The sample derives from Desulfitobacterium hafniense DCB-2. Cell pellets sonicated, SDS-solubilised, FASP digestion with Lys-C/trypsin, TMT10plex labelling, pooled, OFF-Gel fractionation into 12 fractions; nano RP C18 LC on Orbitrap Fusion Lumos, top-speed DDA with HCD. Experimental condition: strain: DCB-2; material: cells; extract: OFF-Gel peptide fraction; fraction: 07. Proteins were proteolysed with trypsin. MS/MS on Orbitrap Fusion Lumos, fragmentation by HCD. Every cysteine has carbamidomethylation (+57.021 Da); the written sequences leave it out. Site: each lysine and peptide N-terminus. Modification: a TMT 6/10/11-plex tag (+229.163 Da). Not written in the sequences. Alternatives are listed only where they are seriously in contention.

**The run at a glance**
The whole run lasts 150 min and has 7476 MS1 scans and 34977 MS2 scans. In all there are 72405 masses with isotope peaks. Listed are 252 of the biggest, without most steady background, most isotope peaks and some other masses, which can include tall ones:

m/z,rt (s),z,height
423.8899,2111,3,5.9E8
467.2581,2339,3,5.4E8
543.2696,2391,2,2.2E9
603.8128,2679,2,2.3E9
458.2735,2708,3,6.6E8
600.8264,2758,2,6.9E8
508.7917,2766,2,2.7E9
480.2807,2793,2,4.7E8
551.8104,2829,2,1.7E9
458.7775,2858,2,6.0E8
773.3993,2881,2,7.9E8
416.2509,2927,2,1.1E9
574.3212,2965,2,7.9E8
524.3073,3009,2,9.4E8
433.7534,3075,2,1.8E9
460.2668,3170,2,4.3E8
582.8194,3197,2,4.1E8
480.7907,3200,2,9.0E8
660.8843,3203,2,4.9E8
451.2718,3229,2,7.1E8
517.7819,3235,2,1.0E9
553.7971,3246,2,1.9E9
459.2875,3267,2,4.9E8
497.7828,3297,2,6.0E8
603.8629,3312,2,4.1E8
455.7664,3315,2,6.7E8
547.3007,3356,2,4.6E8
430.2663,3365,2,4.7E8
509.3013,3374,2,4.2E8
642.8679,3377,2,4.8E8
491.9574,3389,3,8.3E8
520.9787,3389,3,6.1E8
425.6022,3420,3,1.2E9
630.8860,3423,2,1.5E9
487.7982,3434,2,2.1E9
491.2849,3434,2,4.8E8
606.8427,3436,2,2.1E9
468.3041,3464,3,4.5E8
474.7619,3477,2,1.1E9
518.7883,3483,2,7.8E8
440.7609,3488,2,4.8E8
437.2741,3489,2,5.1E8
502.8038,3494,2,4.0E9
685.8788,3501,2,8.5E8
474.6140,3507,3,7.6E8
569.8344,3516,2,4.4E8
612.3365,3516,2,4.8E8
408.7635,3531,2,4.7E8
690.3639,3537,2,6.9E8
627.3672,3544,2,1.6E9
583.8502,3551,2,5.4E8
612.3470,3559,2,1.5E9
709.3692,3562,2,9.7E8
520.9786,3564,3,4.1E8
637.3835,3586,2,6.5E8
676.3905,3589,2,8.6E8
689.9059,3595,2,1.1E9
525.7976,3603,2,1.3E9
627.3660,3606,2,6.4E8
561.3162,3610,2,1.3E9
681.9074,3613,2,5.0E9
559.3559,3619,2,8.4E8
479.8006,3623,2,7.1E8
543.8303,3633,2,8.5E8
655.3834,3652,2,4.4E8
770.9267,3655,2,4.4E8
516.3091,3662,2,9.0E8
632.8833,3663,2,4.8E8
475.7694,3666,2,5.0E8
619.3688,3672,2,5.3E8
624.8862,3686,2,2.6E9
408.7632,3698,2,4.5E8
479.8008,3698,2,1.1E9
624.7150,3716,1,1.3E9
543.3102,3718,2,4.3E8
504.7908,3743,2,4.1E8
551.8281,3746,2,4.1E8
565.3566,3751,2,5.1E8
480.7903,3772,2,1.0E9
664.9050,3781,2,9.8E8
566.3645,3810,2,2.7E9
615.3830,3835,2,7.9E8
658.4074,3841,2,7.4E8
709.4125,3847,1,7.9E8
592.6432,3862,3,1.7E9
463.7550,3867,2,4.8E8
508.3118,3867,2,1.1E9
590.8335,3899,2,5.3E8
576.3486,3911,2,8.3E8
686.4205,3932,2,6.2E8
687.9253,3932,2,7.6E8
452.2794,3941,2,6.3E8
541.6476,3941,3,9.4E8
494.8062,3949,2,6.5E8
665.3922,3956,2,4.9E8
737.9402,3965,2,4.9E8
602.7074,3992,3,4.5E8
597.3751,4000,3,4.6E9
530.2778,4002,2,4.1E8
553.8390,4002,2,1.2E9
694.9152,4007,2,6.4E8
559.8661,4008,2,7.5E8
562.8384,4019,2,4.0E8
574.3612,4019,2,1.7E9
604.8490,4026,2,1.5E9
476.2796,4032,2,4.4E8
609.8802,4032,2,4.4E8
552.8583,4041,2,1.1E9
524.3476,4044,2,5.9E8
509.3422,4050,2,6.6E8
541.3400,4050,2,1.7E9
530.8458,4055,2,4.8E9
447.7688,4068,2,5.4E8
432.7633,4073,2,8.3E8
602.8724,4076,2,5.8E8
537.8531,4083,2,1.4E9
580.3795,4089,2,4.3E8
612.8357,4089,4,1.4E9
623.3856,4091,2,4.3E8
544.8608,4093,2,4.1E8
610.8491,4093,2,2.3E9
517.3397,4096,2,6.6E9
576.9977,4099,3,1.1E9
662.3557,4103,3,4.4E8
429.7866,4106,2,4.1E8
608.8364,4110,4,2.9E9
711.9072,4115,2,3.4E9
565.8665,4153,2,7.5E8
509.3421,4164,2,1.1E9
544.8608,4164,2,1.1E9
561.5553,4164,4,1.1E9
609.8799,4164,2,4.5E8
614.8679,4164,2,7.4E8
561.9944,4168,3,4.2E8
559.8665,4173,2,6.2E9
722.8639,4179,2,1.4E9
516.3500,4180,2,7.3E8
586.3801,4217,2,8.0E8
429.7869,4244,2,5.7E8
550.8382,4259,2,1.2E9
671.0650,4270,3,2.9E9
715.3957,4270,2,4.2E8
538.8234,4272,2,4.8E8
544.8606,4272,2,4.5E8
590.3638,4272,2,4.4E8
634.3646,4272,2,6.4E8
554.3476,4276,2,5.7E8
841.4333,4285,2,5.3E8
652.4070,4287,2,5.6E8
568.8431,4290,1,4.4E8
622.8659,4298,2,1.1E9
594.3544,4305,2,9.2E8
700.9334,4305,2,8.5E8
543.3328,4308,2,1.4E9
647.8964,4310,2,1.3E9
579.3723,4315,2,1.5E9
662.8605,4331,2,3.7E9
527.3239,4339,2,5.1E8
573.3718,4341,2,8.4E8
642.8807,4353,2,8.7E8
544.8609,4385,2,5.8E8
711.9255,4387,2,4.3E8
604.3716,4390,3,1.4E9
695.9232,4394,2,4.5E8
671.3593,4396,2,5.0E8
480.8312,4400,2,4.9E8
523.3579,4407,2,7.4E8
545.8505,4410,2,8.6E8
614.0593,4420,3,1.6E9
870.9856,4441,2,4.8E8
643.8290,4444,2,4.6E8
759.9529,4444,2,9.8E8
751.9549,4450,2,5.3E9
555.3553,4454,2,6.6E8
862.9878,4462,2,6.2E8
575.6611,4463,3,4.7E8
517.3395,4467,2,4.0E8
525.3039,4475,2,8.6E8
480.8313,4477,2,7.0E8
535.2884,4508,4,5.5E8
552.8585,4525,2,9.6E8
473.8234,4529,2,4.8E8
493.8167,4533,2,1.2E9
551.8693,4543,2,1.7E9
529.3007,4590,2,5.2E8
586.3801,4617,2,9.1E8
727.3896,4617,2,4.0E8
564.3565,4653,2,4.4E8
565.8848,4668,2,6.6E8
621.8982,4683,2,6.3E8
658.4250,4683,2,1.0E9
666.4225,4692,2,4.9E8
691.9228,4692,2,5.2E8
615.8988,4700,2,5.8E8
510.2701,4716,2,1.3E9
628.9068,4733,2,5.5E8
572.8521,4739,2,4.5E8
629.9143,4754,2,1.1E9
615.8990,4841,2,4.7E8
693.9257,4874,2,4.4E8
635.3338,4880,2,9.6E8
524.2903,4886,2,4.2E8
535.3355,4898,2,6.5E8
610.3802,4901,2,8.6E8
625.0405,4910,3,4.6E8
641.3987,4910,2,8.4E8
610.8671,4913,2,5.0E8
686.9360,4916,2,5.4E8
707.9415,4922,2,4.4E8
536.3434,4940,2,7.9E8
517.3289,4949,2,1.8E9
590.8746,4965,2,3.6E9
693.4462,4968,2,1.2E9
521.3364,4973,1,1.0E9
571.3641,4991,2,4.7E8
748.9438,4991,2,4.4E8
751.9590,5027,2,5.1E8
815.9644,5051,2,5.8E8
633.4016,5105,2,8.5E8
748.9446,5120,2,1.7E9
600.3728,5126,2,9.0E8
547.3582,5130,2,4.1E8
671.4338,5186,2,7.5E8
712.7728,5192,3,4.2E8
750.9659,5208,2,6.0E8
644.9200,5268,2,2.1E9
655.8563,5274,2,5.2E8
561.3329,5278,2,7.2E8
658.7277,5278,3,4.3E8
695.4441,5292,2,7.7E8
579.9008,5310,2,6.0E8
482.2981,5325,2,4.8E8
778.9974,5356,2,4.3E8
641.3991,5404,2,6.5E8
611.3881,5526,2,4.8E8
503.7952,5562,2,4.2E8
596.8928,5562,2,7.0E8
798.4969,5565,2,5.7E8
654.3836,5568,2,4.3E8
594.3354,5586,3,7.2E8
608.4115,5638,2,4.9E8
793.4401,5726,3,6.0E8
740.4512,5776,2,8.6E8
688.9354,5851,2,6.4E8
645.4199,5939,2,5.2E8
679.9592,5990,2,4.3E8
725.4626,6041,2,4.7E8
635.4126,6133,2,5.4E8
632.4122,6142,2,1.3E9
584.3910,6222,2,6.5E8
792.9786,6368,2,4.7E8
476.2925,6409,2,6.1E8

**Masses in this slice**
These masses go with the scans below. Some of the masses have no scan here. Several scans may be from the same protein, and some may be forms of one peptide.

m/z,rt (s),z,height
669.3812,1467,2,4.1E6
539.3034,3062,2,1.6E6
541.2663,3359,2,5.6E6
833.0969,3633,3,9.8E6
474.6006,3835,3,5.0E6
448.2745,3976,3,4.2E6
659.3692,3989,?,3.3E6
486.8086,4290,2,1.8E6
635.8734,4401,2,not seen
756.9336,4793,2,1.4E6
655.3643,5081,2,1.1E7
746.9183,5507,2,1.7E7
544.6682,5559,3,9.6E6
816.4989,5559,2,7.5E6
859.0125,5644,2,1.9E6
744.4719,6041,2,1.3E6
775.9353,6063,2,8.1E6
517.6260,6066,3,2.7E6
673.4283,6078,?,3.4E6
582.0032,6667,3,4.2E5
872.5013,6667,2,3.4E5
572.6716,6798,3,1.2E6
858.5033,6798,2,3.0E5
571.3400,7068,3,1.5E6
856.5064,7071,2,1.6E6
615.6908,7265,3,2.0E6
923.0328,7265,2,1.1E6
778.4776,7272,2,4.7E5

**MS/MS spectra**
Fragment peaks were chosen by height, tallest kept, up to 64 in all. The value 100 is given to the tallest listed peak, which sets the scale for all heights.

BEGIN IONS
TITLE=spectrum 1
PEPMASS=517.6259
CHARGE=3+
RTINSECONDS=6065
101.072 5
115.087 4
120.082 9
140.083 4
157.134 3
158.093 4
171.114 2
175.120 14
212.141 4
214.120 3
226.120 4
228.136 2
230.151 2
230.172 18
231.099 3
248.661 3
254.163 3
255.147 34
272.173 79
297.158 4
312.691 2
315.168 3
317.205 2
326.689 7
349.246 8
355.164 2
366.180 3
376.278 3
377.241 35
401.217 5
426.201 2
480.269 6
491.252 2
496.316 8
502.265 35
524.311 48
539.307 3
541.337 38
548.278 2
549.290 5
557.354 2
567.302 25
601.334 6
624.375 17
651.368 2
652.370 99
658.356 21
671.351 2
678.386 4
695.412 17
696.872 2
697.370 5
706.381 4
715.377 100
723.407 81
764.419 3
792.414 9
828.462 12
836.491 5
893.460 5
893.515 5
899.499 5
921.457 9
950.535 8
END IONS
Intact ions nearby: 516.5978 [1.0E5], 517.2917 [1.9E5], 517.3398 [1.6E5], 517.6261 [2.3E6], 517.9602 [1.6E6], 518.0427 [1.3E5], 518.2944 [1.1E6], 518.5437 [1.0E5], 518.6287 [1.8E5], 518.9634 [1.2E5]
Candidates, best first:
1. FFQALGGVTEPR (prob. 99%)
Source protein: Trimethylamine-N-oxide reductase (Cytochrome c) (Dhaf_4918, B8G0H6)
Annotation: 175.120 = y1, 272.173 = y2, 401.217 = y3, 502.265 = y4, 601.334 = y5, 658.356 = y6, 715.377 = y7, 828.462 = y8, 899.499 = y9, 377.241 = b1, 524.311 = b2, 652.370 = b3, 723.407 = b4, 836.491 = b5, 893.515 = b6, 950.535 = b7, 158.093 = y1-NH3, 254.163 = y2-H2O, 255.147 = y2-NH3, 697.370 = y7-H2O, 706.381 = b4-NH3, 349.246 = a1, 496.316 = a2, 624.375 = a3, 695.412 = a4, 171.114 = internal LG, 214.120 = internal GGV, 228.136 = internal LGG, 231.099 = internal TE, 315.168 = internal GGVT, 101.072 = imm Q, 120.082 = imm F, 230.172 = intact tag

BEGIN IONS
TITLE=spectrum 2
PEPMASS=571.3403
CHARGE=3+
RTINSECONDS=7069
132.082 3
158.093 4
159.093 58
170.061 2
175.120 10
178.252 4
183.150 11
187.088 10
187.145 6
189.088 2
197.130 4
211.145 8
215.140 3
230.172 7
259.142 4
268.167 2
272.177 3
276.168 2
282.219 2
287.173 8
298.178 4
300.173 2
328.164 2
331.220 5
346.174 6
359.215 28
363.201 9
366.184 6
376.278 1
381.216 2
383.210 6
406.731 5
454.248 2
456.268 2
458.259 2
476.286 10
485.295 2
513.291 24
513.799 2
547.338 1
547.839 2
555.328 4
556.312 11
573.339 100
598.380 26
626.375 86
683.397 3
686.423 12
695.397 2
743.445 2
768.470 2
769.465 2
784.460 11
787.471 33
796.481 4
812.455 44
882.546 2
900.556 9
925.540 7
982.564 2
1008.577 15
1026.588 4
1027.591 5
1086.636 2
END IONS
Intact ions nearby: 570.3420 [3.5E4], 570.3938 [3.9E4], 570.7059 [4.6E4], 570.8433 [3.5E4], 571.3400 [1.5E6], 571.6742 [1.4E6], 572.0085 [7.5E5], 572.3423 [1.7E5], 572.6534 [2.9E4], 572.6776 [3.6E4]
Candidates, best first:
1. EPGLWLTIPLSTR (prob. 99%)
Source protein: Band 7 protein (Dhaf_0786, B8FWW4)
Annotation: 175.120 = y1, 276.168 = y2, 363.201 = y3, 476.286 = y4, 573.339 = y5, 287.173 = y5++, 686.423 = y6, 787.471 = y7, 900.556 = y8, 1086.636 = y9, 359.215 = b1, 456.268 = b2, 513.291 = b3, 626.375 = b4, 812.455 = b5, 925.540 = b6, 1026.588 = b7, 158.093 = y1-NH3, 259.142 = y2-NH3, 346.174 = y3-NH3, 555.328 = y5-H2O, 556.312 = y5-NH3, 769.465 = y7-H2O, 882.546 = y8-H2O, 1008.577 = b7-H2O, 331.220 = a1, 485.295 = a3, 598.380 = a4, 784.460 = a5, 183.150 = internal IP-CO, 187.145 = internal LT-CO, 189.088 = internal ST, 197.130 = internal LT-H2O, 211.145 = internal IP, 215.140 = internal LT, 268.167 = internal PGL, 272.177 = internal LW-CO, 298.178 = internal PLS, 300.173 = internal LW, 454.248 = internal PGLW, 159.093 = imm W, 230.172 = intact tag, 1027.591 = b7 iso1

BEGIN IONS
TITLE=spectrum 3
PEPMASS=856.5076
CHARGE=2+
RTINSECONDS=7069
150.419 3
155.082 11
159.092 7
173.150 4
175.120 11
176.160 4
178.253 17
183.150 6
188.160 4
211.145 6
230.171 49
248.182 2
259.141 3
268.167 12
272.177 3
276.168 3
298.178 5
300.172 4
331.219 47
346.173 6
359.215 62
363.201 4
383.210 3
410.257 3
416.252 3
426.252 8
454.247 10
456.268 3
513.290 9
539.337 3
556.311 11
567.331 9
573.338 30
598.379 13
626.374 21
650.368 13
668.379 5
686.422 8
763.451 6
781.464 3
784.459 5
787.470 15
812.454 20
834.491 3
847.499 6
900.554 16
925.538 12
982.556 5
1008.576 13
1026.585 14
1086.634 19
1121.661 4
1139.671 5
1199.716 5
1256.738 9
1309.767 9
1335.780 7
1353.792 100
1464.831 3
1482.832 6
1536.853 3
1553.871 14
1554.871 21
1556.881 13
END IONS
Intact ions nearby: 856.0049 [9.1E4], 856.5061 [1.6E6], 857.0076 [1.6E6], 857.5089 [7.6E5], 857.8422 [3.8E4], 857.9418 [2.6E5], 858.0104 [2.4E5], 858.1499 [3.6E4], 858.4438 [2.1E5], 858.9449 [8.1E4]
Same neutral mass as scan 2, in a different charge state and at about the same time. The peaks in common include that scan's y1, y2, y3, y5, y6, y7, y8 and y9.
Candidates, best first:
1. EPGLWLTIPLSTR (prob. 99%)
Source protein: Band 7 protein (Dhaf_0786, B8FWW4)
Annotation: 175.120 = y1, 276.168 = y2, 363.201 = y3, 573.338 = y5, 686.422 = y6, 787.470 = y7, 900.554 = y8, 1086.634 = y9, 1199.716 = y10, 1256.738 = y11, 1353.792 = y12, 359.215 = b1, 456.268 = b2, 513.290 = b3, 626.374 = b4, 812.454 = b5, 925.538 = b6, 1026.585 = b7, 1139.671 = b8, 259.141 = y2-NH3, 346.173 = y3-NH3, 556.311 = y5-NH3, 1335.780 = y12-H2O, 1008.576 = b7-H2O, 1121.661 = b8-H2O, 331.219 = a1, 598.379 = a4, 784.459 = a5, 847.499 = p-H2O++, 155.082 = internal PG, 183.150 = internal IP-CO, 211.145 = internal IP, 268.167 = internal PGL, 272.177 = internal LW-CO, 298.178 = internal PLS, 300.172 = internal LW, 454.247 = internal PGLW, 567.331 = internal PGLWL, 668.379 = internal PGLWLT, 159.092 = imm W, 230.171 = intact tag

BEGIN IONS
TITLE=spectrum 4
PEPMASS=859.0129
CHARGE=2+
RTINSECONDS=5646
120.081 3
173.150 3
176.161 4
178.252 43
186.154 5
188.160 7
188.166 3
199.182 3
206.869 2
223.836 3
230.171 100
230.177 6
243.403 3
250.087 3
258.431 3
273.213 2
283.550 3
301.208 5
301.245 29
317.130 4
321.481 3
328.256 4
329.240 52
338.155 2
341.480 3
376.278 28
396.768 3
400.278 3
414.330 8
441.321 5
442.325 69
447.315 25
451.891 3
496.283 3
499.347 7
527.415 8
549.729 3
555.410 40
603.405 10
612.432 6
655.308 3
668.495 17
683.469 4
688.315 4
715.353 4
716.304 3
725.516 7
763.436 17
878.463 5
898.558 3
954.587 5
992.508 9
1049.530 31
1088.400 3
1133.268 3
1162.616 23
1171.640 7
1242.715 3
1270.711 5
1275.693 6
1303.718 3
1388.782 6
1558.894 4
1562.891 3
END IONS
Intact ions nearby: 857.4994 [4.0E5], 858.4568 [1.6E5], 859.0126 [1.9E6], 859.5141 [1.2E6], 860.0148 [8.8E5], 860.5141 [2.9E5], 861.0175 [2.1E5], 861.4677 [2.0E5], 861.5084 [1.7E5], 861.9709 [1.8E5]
Candidates, best first:
1. VLIIGGGDCGVAK (prob. 99%)
Source protein: Polyamine aminopropyltransferase (speE, B8FZR1)
Annotation: 376.278 = y1, 447.315 = y2, 603.405 = y4, 763.436 = y5, 878.463 = y6, 992.508 = y8, 1049.530 = y9, 1162.616 = y10, 1275.693 = y11, 1388.782 = y12, 329.240 = b1, 442.325 = b2, 555.410 = b3, 668.495 = b4, 725.516 = b5, 954.587 = b8, 1171.640 = b10, 1270.711 = b11, 301.245 = a1, 414.330 = a2, 527.415 = a3, 1242.715 = a11, 317.130 = internal CGV, 230.171 = intact tag

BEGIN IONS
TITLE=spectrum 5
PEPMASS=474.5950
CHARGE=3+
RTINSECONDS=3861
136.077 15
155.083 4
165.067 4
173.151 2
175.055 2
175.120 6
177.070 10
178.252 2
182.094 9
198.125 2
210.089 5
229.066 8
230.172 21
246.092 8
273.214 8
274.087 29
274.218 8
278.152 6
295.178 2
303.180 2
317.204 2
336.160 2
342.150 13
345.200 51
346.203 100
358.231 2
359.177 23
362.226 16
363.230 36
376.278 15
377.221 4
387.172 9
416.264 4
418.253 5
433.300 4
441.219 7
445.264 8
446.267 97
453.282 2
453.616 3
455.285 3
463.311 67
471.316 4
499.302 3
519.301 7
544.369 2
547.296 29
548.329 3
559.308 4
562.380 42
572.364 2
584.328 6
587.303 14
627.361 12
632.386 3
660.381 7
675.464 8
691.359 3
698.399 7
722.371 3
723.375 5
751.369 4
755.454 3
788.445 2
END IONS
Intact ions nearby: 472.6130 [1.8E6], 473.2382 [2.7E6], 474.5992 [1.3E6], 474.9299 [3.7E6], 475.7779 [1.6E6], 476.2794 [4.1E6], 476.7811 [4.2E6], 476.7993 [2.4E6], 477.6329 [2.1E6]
Candidates, best first:
1. STEIAGAM(+15.99)LQR (prob. 85%)
Source protein: Band 7 protein (Dhaf_0786, B8FWW4)
Annotation: 175.120 = y1, 303.180 = y2, 416.264 = y3, 691.359 = y6, 317.204 = b1, 418.253 = b2, 547.296 = b3, 660.381 = b4, 788.445 = b6, 499.302 = y4-CH4SO, 627.361 = y6-CH4SO, 698.399 = y7-CH4SO, 519.301 = a3, 632.386 = a4, 230.172 = intact tag

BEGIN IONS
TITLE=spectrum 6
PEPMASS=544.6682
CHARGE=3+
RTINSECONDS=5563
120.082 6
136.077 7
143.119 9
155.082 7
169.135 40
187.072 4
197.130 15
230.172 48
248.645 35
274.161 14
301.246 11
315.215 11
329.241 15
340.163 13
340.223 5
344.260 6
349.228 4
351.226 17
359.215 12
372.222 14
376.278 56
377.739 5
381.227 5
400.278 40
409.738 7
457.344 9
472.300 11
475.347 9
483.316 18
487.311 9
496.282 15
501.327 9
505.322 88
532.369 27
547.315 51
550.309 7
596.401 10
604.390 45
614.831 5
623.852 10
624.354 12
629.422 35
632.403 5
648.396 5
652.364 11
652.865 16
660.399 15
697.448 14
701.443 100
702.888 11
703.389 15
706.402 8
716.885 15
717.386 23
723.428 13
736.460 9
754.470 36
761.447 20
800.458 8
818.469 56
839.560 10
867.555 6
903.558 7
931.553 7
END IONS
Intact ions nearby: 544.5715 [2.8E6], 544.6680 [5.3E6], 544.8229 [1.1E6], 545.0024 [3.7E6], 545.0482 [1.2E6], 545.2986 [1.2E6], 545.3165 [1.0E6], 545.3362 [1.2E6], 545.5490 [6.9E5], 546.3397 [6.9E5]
Candidates, best first:
1. VAM(+15.99)LTGIPVEK (prob. 99%)
Source protein: Trimethylamine-N-oxide reductase (Cytochrome c) (Dhaf_4918, B8G0H6)
Annotation: 376.278 = y1, 505.322 = y2, 604.390 = y3, 701.443 = y4, 351.226 = y4++, 329.241 = b1, 400.278 = b2, 547.315 = b3, 660.399 = b4, 761.447 = b5, 818.469 = b6, 931.553 = b7, 487.311 = y2-H2O, 483.316 = b3-CH4SO, 596.401 = b4-CH4SO, 697.448 = b5-CH4SO, 754.470 = b6-CH4SO, 800.458 = b6-H2O, 867.555 = b7-CH4SO, 301.246 = a1, 632.403 = a4, 903.558 = a7, 169.135 = internal PV-CO, 197.130 = internal PV, 230.172 = intact tag

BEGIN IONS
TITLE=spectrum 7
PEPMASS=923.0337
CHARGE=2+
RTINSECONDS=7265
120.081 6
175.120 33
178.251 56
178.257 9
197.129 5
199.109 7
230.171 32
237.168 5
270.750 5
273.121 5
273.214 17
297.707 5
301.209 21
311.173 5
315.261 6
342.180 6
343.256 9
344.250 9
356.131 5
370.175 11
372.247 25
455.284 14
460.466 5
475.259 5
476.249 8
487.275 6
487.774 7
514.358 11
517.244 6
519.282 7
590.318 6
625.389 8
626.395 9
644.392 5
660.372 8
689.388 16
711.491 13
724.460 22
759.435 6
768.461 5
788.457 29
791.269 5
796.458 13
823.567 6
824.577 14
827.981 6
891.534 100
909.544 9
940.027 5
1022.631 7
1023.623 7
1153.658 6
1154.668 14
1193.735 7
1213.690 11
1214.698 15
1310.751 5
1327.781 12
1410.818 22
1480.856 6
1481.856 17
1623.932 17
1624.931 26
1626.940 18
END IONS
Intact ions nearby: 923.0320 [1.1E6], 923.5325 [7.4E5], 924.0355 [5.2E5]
Candidates, best first:
1. AAM(+15.99)INNLLVAIVSDR (prob. 99%)
Source protein: Band 7 protein (Dhaf_0786, B8FWW4)
Annotation: 175.120 = y1, 476.249 = y4, 660.372 = y6, 759.435 = y7, 1213.690 = y11, 301.209 = b1, 372.247 = b2, 519.282 = b3, 273.121 = y2-NH3, 1480.856 = y14-CH4SO, 455.284 = b3-CH4SO, 796.458 = b6-CH4SO, 909.544 = b7-CH4SO, 1022.631 = b8-CH4SO, 273.214 = a1, 344.250 = a2, 230.171 = intact tag, 1214.698 = y11 iso1

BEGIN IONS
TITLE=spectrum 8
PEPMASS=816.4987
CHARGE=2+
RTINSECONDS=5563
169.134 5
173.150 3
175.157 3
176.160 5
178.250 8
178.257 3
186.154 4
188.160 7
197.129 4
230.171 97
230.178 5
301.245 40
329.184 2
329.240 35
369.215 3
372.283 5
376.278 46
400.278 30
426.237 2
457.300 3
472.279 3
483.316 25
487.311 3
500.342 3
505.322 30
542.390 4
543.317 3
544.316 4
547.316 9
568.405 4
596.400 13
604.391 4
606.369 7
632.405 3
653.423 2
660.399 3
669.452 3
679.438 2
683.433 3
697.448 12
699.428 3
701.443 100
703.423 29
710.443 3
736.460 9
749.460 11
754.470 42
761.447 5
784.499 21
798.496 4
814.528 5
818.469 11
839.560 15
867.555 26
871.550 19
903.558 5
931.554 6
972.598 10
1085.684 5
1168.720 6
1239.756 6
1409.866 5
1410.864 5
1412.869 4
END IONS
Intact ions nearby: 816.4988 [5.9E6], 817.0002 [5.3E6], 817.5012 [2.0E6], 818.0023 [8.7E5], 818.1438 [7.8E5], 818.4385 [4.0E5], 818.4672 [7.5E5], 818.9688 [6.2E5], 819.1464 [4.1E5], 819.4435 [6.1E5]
Same neutral mass as scan 6, at another charge and at about the same time. Shared peaks include that scan's b4, b5, b6, b7, y1, y2, y3 and y4.
Candidates, best first:
1. VAM(+15.99)LTGIPVEK (prob. 99%)
Source protein: Trimethylamine-N-oxide reductase (Cytochrome c) (Dhaf_4918, B8G0H6)
Annotation: 376.278 = y1, 505.322 = y2, 604.391 = y3, 701.443 = y4, 814.528 = y5, 871.550 = y6, 972.598 = y7, 1085.684 = y8, 329.240 = b1, 400.278 = b2, 547.316 = b3, 660.399 = b4, 761.447 = b5, 818.469 = b6, 931.554 = b7, 487.311 = y2-H2O, 683.433 = y4-H2O, 1168.720 = y9-CH4SO, 1239.756 = y10-CH4SO, 483.316 = b3-CH4SO, 596.400 = b4-CH4SO, 697.448 = b5-CH4SO, 754.470 = b6-CH4SO, 867.555 = b7-CH4SO, 301.245 = a1, 372.283 = a2, 632.405 = a4, 903.558 = a7, 784.499 = p-CH4SO++, 169.134 = internal PV-CO, 197.129 = internal PV, 369.215 = internal TGIP, 230.171 = intact tag

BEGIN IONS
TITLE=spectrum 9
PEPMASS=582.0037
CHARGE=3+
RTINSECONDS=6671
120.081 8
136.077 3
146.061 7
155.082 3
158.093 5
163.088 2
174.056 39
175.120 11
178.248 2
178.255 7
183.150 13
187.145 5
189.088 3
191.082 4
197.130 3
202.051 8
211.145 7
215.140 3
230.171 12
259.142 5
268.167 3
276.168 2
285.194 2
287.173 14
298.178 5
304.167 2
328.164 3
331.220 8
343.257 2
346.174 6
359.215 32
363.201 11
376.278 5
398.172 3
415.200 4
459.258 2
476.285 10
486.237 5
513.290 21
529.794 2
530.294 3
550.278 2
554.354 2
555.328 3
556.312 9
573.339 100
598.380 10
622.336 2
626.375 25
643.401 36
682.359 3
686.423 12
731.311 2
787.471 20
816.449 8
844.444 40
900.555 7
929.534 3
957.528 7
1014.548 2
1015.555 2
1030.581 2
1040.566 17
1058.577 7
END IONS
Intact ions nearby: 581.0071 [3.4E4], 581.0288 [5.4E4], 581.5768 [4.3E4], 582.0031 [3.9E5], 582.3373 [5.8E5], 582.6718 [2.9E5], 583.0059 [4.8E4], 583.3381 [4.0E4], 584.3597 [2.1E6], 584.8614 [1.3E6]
Relative to scan 3, the neutral mass is about 31.99 Da heavier. The peaks in common include scan 3's b4, y1, y2, y3, y5, y6, y7 and y8. Moved by the same mass: scan 3's b5 to 844.444, b6 to 957.528, b7 to 1058.577.
Candidates, best first:
1. EPGLW(+31.99)LTIPLSTR (prob. 90%)
Source protein: Band 7 protein (Dhaf_0786, B8FWW4)
Annotation: 175.120 = y1, 276.168 = y2, 363.201 = y3, 476.285 = y4, 573.339 = y5, 287.173 = y5++, 686.423 = y6, 787.471 = y7, 900.555 = y8, 359.215 = b1, 513.290 = b3, 626.375 = b4, 844.444 = b5, 957.528 = b6, 1058.577 = b7, 158.093 = y1-NH3, 259.142 = y2-NH3, 346.174 = y3-NH3, 459.258 = y4-NH3, 555.328 = y5-H2O, 556.312 = y5-NH3, 1040.566 = b7-H2O, 331.220 = a1, 598.380 = a4, 816.449 = a5, 929.534 = a6, 1030.581 = a7, 155.082 = internal PG, 183.150 = internal IP-CO, 187.145 = internal LT-CO, 189.088 = internal ST, 197.130 = internal LT-H2O, 211.145 = internal IP, 215.140 = internal LT, 268.167 = internal PGL, 298.178 = internal PLS, 486.237 = internal PGLW(+31.99), 230.171 = intact tag

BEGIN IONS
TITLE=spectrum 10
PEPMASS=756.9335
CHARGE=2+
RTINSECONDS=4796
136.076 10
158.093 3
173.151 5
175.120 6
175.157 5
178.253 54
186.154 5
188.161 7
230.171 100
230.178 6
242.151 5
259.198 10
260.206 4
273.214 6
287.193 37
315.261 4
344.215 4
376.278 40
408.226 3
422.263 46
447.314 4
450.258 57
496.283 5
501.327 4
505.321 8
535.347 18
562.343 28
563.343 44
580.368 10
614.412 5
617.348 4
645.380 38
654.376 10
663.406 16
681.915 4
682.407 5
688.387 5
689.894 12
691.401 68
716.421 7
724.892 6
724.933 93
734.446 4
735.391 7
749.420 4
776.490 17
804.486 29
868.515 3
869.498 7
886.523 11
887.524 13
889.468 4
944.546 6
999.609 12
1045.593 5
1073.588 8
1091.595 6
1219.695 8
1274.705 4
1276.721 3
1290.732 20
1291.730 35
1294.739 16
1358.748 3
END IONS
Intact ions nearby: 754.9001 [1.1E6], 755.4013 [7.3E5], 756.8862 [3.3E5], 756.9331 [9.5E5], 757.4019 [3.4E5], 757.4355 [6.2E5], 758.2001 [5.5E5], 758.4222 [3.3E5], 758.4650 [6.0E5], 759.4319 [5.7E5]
Candidates, best first:
1. GYLQLM(+15.99)GEK (prob. 95%)
Source protein: histidine kinase (Dhaf_3229, B8G1J5)
Annotation: 376.278 = y1, 505.321 = y2, 562.343 = y3, 287.193 = b1, 450.258 = b2, 563.343 = b3, 691.401 = b4, 804.486 = b5, 645.380 = y4-CH4SO, 886.523 = y6-CH4SO, 999.609 = y7-CH4SO, 1045.593 = y7-H2O, 887.524 = b6-CH4SO, 944.546 = b7-CH4SO, 1073.588 = b8-CH4SO, 259.198 = a1, 422.263 = a2, 535.347 = a3, 663.406 = a4, 776.490 = a5, 724.933 = p-CH4SO++, 136.076 = imm Y, 230.171 = intact tag

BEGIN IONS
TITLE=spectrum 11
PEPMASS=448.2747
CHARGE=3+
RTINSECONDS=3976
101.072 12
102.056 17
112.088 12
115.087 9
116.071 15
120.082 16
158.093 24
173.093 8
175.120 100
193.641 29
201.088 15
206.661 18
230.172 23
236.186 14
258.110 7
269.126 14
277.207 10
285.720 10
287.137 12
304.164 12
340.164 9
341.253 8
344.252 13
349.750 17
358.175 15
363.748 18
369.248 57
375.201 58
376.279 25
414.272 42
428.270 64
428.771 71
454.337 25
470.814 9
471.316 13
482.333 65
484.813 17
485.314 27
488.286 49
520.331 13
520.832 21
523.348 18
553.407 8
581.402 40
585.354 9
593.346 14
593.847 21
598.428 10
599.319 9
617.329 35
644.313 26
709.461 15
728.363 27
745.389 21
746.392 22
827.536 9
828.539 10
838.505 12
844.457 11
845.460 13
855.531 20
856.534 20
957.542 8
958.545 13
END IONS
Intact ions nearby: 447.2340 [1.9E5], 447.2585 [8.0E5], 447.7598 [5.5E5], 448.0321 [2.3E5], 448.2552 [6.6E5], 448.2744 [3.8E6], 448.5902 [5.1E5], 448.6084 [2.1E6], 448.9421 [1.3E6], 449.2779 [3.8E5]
Candidates, best first:
1. RLVQEIAER (prob. 99%)
Source protein: Coenzyme A biosynthesis bifunctional protein CoaBC (coaBC, B8FSC0)
Annotation: 175.120 = y1, 304.164 = y2, 375.201 = y3, 488.286 = y4, 617.329 = y5, 745.389 = y6, 844.457 = y7, 957.542 = y8, 193.641 = b1++, 598.428 = b3, 363.748 = b4++, 855.531 = b5, 428.270 = b5++, 484.813 = b6++, 520.331 = b7++, 158.093 = y1-NH3, 287.137 = y2-NH3, 358.175 = y3-NH3, 599.319 = y5-H2O, 728.363 = y6-NH3, 482.333 = b2-NH3, 581.402 = b3-NH3, 709.461 = b4-NH3, 838.505 = b5-NH3, 827.536 = a5, 173.093 = internal AE-CO, 201.088 = internal AE, 258.110 = internal QE, 101.072 = imm Q, 102.056 = imm E, 112.088 = imm R-NH3, 230.172 = intact tag, 856.534 = b5 iso1

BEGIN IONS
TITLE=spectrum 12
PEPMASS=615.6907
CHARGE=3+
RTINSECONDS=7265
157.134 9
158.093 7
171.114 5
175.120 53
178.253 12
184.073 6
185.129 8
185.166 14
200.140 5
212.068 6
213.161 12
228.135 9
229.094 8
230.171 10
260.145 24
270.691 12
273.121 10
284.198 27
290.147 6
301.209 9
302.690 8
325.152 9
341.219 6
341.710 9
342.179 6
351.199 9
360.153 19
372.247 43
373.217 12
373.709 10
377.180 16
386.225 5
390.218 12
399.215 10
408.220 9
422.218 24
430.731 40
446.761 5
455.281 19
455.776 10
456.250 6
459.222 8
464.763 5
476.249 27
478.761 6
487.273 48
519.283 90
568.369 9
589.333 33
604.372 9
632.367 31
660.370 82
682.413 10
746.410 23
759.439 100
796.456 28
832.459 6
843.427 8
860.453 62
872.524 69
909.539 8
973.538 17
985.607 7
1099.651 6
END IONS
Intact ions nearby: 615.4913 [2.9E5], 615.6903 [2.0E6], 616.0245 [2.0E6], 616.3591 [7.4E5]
The same neutral mass as scan 7, at another charge and at about the same time. Shared peaks include scan 7's b1, b2, b3, y1, y4, y6 and y7.
Candidates, best first:
1. AAM(+15.99)INNLLVAIVSDR (prob. 99%)
Source protein: Band 7 protein (Dhaf_0786, B8FWW4)
Annotation: 175.120 = y1, 290.147 = y2, 377.180 = y3, 476.249 = y4, 589.333 = y5, 660.370 = y6, 759.439 = y7, 872.524 = y8, 985.607 = y9, 1099.651 = y10, 301.209 = b1, 372.247 = b2, 519.283 = b3, 632.367 = b4, 746.410 = b5, 860.453 = b6, 973.538 = b7, 158.093 = y1-NH3, 273.121 = y2-NH3, 360.153 = y3-NH3, 459.222 = y4-NH3, 455.281 = b3-CH4SO, 568.369 = b4-CH4SO, 682.413 = b5-CH4SO, 796.456 = b6-CH4SO, 843.427 = b6-NH3, 909.539 = b7-CH4SO, 604.372 = a4, 832.459 = a6, 157.134 = internal AI-CO, 171.114 = internal VA, 185.129 = internal AI, 185.166 = internal LV-CO, 200.140 = internal IN-CO, 213.161 = internal LV, 228.135 = internal IN, 229.094 = internal NN, 284.198 = internal LVA, 341.219 = internal NLL, 342.179 = internal INN, 230.171 = intact tag

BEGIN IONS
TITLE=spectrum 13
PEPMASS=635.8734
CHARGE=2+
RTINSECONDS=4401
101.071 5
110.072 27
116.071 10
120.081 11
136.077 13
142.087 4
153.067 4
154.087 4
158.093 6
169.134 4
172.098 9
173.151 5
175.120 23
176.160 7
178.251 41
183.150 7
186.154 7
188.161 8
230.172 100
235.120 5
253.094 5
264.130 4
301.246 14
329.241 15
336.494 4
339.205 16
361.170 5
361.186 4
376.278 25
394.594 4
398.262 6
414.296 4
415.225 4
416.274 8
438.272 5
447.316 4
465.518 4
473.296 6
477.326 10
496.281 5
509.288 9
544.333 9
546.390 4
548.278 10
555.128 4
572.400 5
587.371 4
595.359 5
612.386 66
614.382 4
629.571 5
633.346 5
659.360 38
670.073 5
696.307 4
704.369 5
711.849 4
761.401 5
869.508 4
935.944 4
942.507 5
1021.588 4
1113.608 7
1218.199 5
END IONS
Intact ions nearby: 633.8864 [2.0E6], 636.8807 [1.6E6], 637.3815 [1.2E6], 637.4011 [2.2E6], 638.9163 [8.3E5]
Candidates, best first:
1. VSGADPLQVR (prob. 99%)
Source protein: Acriflavin resistance protein (Dhaf_3232, B8G1J8)
Annotation: 175.120 = y1, 612.386 = y5, 942.507 = y9, 329.241 = b1, 416.274 = b2, 473.296 = b3, 544.333 = b4, 659.360 = b5, 158.093 = y1-NH3, 595.359 = y5-NH3, 398.262 = b2-H2O, 301.246 = a1, 339.205 = internal PLQ, 438.272 = internal PLQV, 101.071 = imm Q, 230.172 = intact tag

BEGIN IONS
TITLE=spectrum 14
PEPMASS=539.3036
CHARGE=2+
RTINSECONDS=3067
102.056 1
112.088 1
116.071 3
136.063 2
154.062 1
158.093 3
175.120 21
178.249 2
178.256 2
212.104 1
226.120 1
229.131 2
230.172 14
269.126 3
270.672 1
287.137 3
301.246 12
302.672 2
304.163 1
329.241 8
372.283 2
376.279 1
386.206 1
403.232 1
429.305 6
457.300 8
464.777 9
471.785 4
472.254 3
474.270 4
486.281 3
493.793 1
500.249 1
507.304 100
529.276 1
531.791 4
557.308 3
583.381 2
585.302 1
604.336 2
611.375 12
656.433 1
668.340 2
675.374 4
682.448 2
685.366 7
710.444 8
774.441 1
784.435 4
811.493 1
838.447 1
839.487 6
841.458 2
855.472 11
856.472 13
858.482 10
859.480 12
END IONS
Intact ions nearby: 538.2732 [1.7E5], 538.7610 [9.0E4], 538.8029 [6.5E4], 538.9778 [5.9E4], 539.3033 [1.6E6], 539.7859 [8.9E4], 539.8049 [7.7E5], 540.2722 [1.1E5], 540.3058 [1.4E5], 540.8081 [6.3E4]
Candidates, best first:
1. VQM(+15.99)AVER (prob. 99%)
Source protein: Band 7 protein (Dhaf_0786, B8FWW4)
Annotation: 175.120 = y1, 304.163 = y2, 403.232 = y3, 474.270 = y4, 329.241 = b1, 457.300 = b2, 604.336 = b3, 675.374 = b4, 774.441 = b5, 158.093 = y1-NH3, 287.137 = y2-NH3, 386.206 = y3-NH3, 557.308 = y5-CH4SO, 685.366 = y6-CH4SO, 611.375 = b4-CH4SO, 710.444 = b5-CH4SO, 839.487 = b6-CH4SO, 301.246 = a1, 429.305 = a2, 507.304 = p-CH4SO++, 102.056 = imm E, 112.088 = imm R-NH3, 230.172 = intact tag

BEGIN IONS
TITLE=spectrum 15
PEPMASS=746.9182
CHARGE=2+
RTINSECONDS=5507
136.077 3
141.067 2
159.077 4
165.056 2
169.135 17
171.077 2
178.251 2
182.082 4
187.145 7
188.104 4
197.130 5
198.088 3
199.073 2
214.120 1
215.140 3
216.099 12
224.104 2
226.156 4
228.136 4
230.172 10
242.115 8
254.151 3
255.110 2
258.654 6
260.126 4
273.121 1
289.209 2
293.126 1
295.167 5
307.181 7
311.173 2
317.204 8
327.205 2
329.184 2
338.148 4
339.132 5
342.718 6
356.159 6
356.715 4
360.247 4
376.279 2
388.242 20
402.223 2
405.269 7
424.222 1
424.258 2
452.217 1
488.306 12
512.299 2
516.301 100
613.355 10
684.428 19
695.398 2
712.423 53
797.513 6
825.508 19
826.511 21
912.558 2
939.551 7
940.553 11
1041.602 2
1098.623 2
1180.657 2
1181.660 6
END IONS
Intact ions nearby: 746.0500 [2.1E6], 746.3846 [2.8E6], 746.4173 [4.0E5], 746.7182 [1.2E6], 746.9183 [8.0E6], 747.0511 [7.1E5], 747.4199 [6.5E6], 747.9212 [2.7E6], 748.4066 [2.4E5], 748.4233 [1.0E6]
Candidates, best first:
1. SAQPVINTGTLY (prob. 99%)
Source protein: Band 7 protein (Dhaf_0786, B8FWW4)
Annotation: 182.082 = y1, 295.167 = y2, 317.204 = b1, 388.242 = b2, 516.301 = b3, 613.355 = b4, 712.423 = b5, 825.508 = b6, 939.551 = b7, 695.398 = b5-NH3, 1180.657 = b10-H2O, 289.209 = a1, 360.247 = a2, 488.306 = a3, 684.428 = a5, 797.513 = a6, 141.067 = internal TG-H2O, 159.077 = internal TG, 169.135 = internal PV-CO, 187.145 = internal TL-CO, 188.104 = internal NT-CO, 197.130 = internal PV, 198.088 = internal NT-H2O, 215.140 = internal TL, 216.099 = internal NT, 228.136 = internal IN, 242.115 = internal TGT-H2O, 255.110 = internal NTG-H2O, 260.126 = internal TGT, 273.121 = internal NTG, 311.173 = internal INT-H2O, 327.205 = internal VIN, 329.184 = internal INT, 424.258 = internal PVIN, 136.077 = imm Y, 230.172 = intact tag

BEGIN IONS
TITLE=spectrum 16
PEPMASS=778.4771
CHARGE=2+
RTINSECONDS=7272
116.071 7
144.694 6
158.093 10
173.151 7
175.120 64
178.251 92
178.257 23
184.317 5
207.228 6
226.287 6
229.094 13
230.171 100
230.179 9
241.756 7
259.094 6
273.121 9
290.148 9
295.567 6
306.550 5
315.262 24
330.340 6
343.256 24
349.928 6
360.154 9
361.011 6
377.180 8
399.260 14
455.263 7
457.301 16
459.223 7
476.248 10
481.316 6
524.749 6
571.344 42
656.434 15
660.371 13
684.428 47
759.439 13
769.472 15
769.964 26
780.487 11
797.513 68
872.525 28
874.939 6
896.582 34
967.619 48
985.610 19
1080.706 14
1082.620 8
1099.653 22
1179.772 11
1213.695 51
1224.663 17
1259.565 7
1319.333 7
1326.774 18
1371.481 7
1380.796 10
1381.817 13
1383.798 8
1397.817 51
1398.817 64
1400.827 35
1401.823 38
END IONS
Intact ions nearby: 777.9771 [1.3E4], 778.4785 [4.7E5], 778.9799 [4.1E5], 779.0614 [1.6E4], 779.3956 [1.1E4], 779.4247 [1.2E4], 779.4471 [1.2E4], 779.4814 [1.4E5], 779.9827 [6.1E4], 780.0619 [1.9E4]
Compared with scan 12, this peptide measures about 289.11 Da lighter. Shared peaks include that scan's y2, y3, y4, y6, y7, y8, y9 and y10. Moved by the same mass: that scan's b4 to 343.256 (b1 here), b5 to 457.301 (b2 here), b6 to 571.344 (b3 here), b7 to 684.428 (b4 here).
Candidates, best first:
1. INNLLVAIVSDR (prob. 99%)
Source protein: Band 7 protein (Dhaf_0786, B8FWW4)
Annotation: 175.120 = y1, 290.148 = y2, 377.180 = y3, 476.248 = y4, 660.371 = y6, 759.439 = y7, 872.525 = y8, 985.610 = y9, 1099.653 = y10, 1213.695 = y11, 343.256 = b1, 457.301 = b2, 571.344 = b3, 684.428 = b4, 797.513 = b5, 896.582 = b6, 967.619 = b7, 1080.706 = b8, 1179.772 = b9, 158.093 = y1-NH3, 273.121 = y2-NH3, 360.154 = y3-NH3, 459.223 = y4-NH3, 1082.620 = y10-NH3, 780.487 = b5-NH3, 315.262 = a1, 656.434 = a4, 769.472 = p-H2O++, 769.964 = p-NH3++, 229.094 = internal NN, 455.263 = internal NNLL, 230.171 = intact tag

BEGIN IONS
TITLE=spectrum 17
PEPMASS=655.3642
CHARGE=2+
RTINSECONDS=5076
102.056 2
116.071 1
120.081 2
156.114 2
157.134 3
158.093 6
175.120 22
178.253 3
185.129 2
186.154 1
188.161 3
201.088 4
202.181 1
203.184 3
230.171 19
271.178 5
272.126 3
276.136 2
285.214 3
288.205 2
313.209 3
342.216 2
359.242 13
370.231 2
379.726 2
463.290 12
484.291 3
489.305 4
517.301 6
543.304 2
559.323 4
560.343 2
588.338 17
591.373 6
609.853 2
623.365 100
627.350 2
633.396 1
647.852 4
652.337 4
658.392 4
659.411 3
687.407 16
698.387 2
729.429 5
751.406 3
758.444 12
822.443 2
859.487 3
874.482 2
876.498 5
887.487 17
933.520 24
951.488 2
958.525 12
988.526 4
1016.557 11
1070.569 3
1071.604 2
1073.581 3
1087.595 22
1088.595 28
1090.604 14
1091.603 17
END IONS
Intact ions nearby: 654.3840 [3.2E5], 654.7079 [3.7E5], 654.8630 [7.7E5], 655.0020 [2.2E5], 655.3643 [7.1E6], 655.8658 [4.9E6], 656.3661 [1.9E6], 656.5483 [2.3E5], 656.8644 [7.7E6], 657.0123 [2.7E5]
Candidates, best first:
1. M(+15.99)GFAVAEALR (prob. 99%)
Source protein: Coenzyme A biosynthesis bifunctional protein CoaBC (coaBC, B8FSC0)
Annotation: 175.120 = y1, 288.205 = y2, 359.242 = y3, 559.323 = y5, 658.392 = y6, 729.429 = y7, 876.498 = y8, 933.520 = y9, 652.337 = b4, 751.406 = b5, 822.443 = b6, 951.488 = b7, 158.093 = y1-NH3, 271.178 = y2-NH3, 342.216 = y3-NH3, 370.231 = b2-CH4SO, 517.301 = b3-CH4SO, 588.338 = b4-CH4SO, 687.407 = b5-CH4SO, 758.444 = b6-CH4SO, 887.487 = b7-CH4SO, 958.525 = b8-CH4SO, 1071.604 = b9-CH4SO, 623.365 = p-CH4SO++, 272.126 = internal AEA, 276.136 = internal GFA, 102.056 = imm E, 120.081 = imm F, 230.171 = intact tag

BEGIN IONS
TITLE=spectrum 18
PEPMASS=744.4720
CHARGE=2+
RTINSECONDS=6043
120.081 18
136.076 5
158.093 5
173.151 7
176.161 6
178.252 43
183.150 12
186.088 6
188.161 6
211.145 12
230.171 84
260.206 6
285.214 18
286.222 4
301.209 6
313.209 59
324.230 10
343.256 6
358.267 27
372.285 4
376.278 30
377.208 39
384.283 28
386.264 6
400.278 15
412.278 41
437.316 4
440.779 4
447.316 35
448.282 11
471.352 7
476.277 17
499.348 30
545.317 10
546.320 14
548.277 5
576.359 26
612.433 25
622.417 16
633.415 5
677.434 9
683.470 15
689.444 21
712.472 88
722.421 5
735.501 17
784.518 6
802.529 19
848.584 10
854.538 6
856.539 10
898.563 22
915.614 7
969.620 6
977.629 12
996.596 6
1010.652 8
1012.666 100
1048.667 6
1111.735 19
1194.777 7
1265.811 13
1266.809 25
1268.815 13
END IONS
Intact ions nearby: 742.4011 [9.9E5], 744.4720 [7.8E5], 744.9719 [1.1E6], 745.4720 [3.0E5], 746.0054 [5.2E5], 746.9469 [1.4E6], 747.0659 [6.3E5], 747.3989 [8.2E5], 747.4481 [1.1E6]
Candidates, best first:
1. M(+15.99)VPLLLEAK (prob. 99%)
Source protein: Trimethylamine-N-oxide reductase (Cytochrome c) (Dhaf_4918, B8G0H6)
Annotation: 376.278 = y1, 447.316 = y2, 576.359 = y3, 689.444 = y4, 802.529 = y5, 915.614 = y6, 1012.666 = y7, 1111.735 = y8, 377.208 = b1, 476.277 = b2, 358.267 = y1-H2O, 784.518 = y5-H2O, 412.278 = b2-CH4SO, 622.417 = b4-CH4SO, 735.501 = b5-CH4SO, 848.584 = b6-CH4SO, 977.629 = b7-CH4SO, 1048.667 = b8-CH4SO, 448.282 = a2, 712.472 = p-CH4SO++, 324.230 = internal PLL, 437.316 = internal PLLL, 230.171 = intact tag

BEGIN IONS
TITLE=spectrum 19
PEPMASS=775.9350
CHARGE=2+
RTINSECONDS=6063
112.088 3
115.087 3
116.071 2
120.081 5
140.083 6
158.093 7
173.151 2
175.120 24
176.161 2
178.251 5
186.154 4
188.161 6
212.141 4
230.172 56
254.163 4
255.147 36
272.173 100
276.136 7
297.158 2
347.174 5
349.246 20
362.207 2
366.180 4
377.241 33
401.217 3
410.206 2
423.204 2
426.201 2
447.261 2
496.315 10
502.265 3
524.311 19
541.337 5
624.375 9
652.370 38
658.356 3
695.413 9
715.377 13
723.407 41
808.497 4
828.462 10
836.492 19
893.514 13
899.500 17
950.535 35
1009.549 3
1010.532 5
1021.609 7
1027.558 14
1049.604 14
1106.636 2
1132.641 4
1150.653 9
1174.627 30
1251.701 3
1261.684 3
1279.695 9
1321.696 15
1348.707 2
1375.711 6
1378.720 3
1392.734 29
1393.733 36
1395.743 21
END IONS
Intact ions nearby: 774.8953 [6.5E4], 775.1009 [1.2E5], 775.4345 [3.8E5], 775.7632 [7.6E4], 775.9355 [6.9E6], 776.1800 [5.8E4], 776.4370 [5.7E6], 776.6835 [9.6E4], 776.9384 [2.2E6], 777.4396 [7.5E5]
Same neutral mass as scan 1, at another charge and at about the same time. Recurring here: that scan's y1, y2, y3, y4, y6, y7, y8 and y9.
Candidates, best first:
1. FFQALGGVTEPR (prob. 99%)
Source protein: Trimethylamine-N-oxide reductase (Cytochrome c) (Dhaf_4918, B8G0H6)
Annotation: 175.120 = y1, 272.173 = y2, 401.217 = y3, 502.265 = y4, 658.356 = y6, 715.377 = y7, 828.462 = y8, 899.500 = y9, 1027.558 = y10, 1174.627 = y11, 377.241 = b1, 524.311 = b2, 652.370 = b3, 723.407 = b4, 836.492 = b5, 893.514 = b6, 950.535 = b7, 1049.604 = b8, 1150.653 = b9, 1279.695 = b10, 158.093 = y1-NH3, 254.163 = y2-H2O, 255.147 = y2-NH3, 1009.549 = y10-H2O, 1010.532 = y10-NH3, 1132.641 = b9-H2O, 1261.684 = b10-H2O, 349.246 = a1, 496.315 = a2, 624.375 = a3, 695.413 = a4, 808.497 = a5, 1021.609 = a8, 1251.701 = a10, 276.136 = internal FQ, 347.174 = internal FQA, 112.088 = imm R-NH3, 120.081 = imm F, 230.172 = intact tag

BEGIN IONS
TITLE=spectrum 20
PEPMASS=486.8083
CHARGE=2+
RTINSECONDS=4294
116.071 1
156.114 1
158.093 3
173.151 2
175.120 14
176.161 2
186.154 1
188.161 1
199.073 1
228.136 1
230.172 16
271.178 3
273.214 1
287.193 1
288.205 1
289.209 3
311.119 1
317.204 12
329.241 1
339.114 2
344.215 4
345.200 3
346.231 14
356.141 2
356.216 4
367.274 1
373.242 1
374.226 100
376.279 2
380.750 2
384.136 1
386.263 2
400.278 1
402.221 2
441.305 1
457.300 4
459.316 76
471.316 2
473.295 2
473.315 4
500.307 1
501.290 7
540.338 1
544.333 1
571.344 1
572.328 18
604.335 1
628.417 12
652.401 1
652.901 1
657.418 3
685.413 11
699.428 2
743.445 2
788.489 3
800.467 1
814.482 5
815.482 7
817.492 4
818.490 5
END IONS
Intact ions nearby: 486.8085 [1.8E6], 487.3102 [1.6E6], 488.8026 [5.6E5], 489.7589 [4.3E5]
Candidates, best first:
1. DGVALIR (prob. 99%)
Source protein: Acriflavin resistance protein (Dhaf_3232, B8G1J8)
Annotation: 175.120 = y1, 288.205 = y2, 628.417 = y6, 345.200 = b1, 402.221 = b2, 501.290 = b3, 572.328 = b4, 685.413 = b5, 158.093 = y1-NH3, 271.178 = y2-NH3, 317.204 = a1, 374.226 = a2, 473.295 = a3, 544.333 = a4, 657.418 = a5, 228.136 = internal GVA, 230.172 = intact tag

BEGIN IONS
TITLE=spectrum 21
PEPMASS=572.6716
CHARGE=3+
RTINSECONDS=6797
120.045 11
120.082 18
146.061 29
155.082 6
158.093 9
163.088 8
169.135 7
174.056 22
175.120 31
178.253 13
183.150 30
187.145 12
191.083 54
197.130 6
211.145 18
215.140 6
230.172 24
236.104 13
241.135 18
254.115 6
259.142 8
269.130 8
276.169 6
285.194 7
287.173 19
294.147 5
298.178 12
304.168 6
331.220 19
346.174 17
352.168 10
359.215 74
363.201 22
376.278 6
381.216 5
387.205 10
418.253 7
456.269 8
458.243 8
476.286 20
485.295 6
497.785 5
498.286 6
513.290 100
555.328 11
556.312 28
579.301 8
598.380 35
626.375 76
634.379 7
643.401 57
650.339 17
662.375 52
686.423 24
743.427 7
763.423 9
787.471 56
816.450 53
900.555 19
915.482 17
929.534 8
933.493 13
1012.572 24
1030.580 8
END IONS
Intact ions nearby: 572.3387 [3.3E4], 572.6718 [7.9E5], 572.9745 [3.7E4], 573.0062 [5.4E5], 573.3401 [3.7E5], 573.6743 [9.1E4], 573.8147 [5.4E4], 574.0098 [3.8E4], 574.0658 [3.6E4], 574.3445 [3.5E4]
Compared with scan 3, this peptide measures about 3.99 Da heavier. Recurring here: scan 3's b3, b4, y1, y2, y3, y6, y7 and y8. Shifted by that mass: scan 3's b5 to 816.450, b6 to 929.534, b7 to 1030.580.
Candidates, best first:
1. EPGLW(+3.99)LTIPLSTR (prob. 90%)
Source protein: Band 7 protein (Dhaf_0786, B8FWW4)
Annotation: 175.120 = y1, 276.169 = y2, 363.201 = y3, 476.286 = y4, 287.173 = y5++, 686.423 = y6, 787.471 = y7, 900.555 = y8, 359.215 = b1, 456.269 = b2, 513.290 = b3, 626.375 = b4, 816.450 = b5, 929.534 = b6, 1030.580 = b7, 158.093 = y1-NH3, 259.142 = y2-NH3, 346.174 = y3-NH3, 555.328 = y5-H2O, 556.312 = y5-NH3, 1012.572 = b7-H2O, 331.220 = a1, 485.295 = a3, 598.380 = a4, 155.082 = internal PG, 183.150 = internal IP-CO, 187.145 = internal LT-CO, 197.130 = internal LT-H2O, 211.145 = internal IP, 215.140 = internal LT, 298.178 = internal PLS, 304.168 = internal LW(+3.99), 458.243 = internal PGLW(+3.99), 230.172 = intact tag

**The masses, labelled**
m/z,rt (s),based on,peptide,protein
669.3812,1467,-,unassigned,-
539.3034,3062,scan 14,VQM(+15.99)AVER,Band 7 protein (B8FWW4)
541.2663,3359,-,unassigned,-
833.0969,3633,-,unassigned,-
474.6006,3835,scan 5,STEIAGAM(+15.99)LQR,Band 7 protein (B8FWW4)
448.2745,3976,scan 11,RLVQEIAER,coaBC
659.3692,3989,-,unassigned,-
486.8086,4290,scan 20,DGVALIR,Acriflavin resistance protein (B8G1J8)
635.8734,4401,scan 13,VSGADPLQVR,Acriflavin resistance protein (B8G1J8)
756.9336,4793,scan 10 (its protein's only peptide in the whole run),GYLQLM(+15.99)GEK,histidine kinase (B8G1J5) (rests on one peptide)
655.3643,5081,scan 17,M(+15.99)GFAVAEALR,coaBC
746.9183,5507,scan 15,SAQPVINTGTLY,Band 7 protein (B8FWW4)
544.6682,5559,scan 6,VAM(+15.99)LTGIPVEK,Trimethylamine-N-oxide reductase (Cytochrome c) (B8G0H6)
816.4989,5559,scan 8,VAM(+15.99)LTGIPVEK,Trimethylamine-N-oxide reductase (Cytochrome c) (B8G0H6)
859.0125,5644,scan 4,VLIIGGGDCGVAK,speE
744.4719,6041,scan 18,M(+15.99)VPLLLEAK,Trimethylamine-N-oxide reductase (Cytochrome c) (B8G0H6)
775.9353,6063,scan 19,FFQALGGVTEPR,Trimethylamine-N-oxide reductase (Cytochrome c) (B8G0H6)
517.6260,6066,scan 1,FFQALGGVTEPR,Trimethylamine-N-oxide reductase (Cytochrome c) (B8G0H6)
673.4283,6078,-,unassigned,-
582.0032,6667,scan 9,EPGLW(+31.99)LTIPLSTR,Band 7 protein (B8FWW4)
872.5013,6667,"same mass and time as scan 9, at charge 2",EPGLW(+31.99)LTIPLSTR,Band 7 protein (B8FWW4)
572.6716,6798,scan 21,EPGLW(+3.99)LTIPLSTR,Band 7 protein (B8FWW4)
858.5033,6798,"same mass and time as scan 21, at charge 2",EPGLW(+3.99)LTIPLSTR,Band 7 protein (B8FWW4)
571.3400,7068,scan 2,EPGLWLTIPLSTR,Band 7 protein (B8FWW4)
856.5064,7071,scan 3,EPGLWLTIPLSTR,Band 7 protein (B8FWW4)
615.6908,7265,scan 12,AAM(+15.99)INNLLVAIVSDR,Band 7 protein (B8FWW4)
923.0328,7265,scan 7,AAM(+15.99)INNLLVAIVSDR,Band 7 protein (B8FWW4)
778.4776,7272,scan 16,INNLLVAIVSDR,Band 7 protein (B8FWW4)

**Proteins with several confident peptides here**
- Scans 1, 6, 8, 18 and 19: 3 peptides of Trimethylamine-N-oxide reductase (Cytochrome c) (Dhaf_4918, B8G0H6). These scans cover residues 118-129, 176-184 and 259-269 of its 668 residues.
- Scans 2, 3, 5, 7, 9, 12, 14, 15, 16 and 21: 6 peptides of Band 7 protein (Dhaf_0786, B8FWW4). These scans cover residues 74-86, 202-212, 233-239 and 254-280 of its 280 residues.
- Scans 11 and 17: 2 peptides of Coenzyme A biosynthesis bifunctional protein CoaBC (coaBC, B8FSC0). These scans cover residues 215-224 and 387-395 of its 400 residues.
- Scans 13 and 20: 2 peptides of Acriflavin resistance protein (Dhaf_3232, B8G1J8). These scans cover residues 668-684 of its 1029 residues.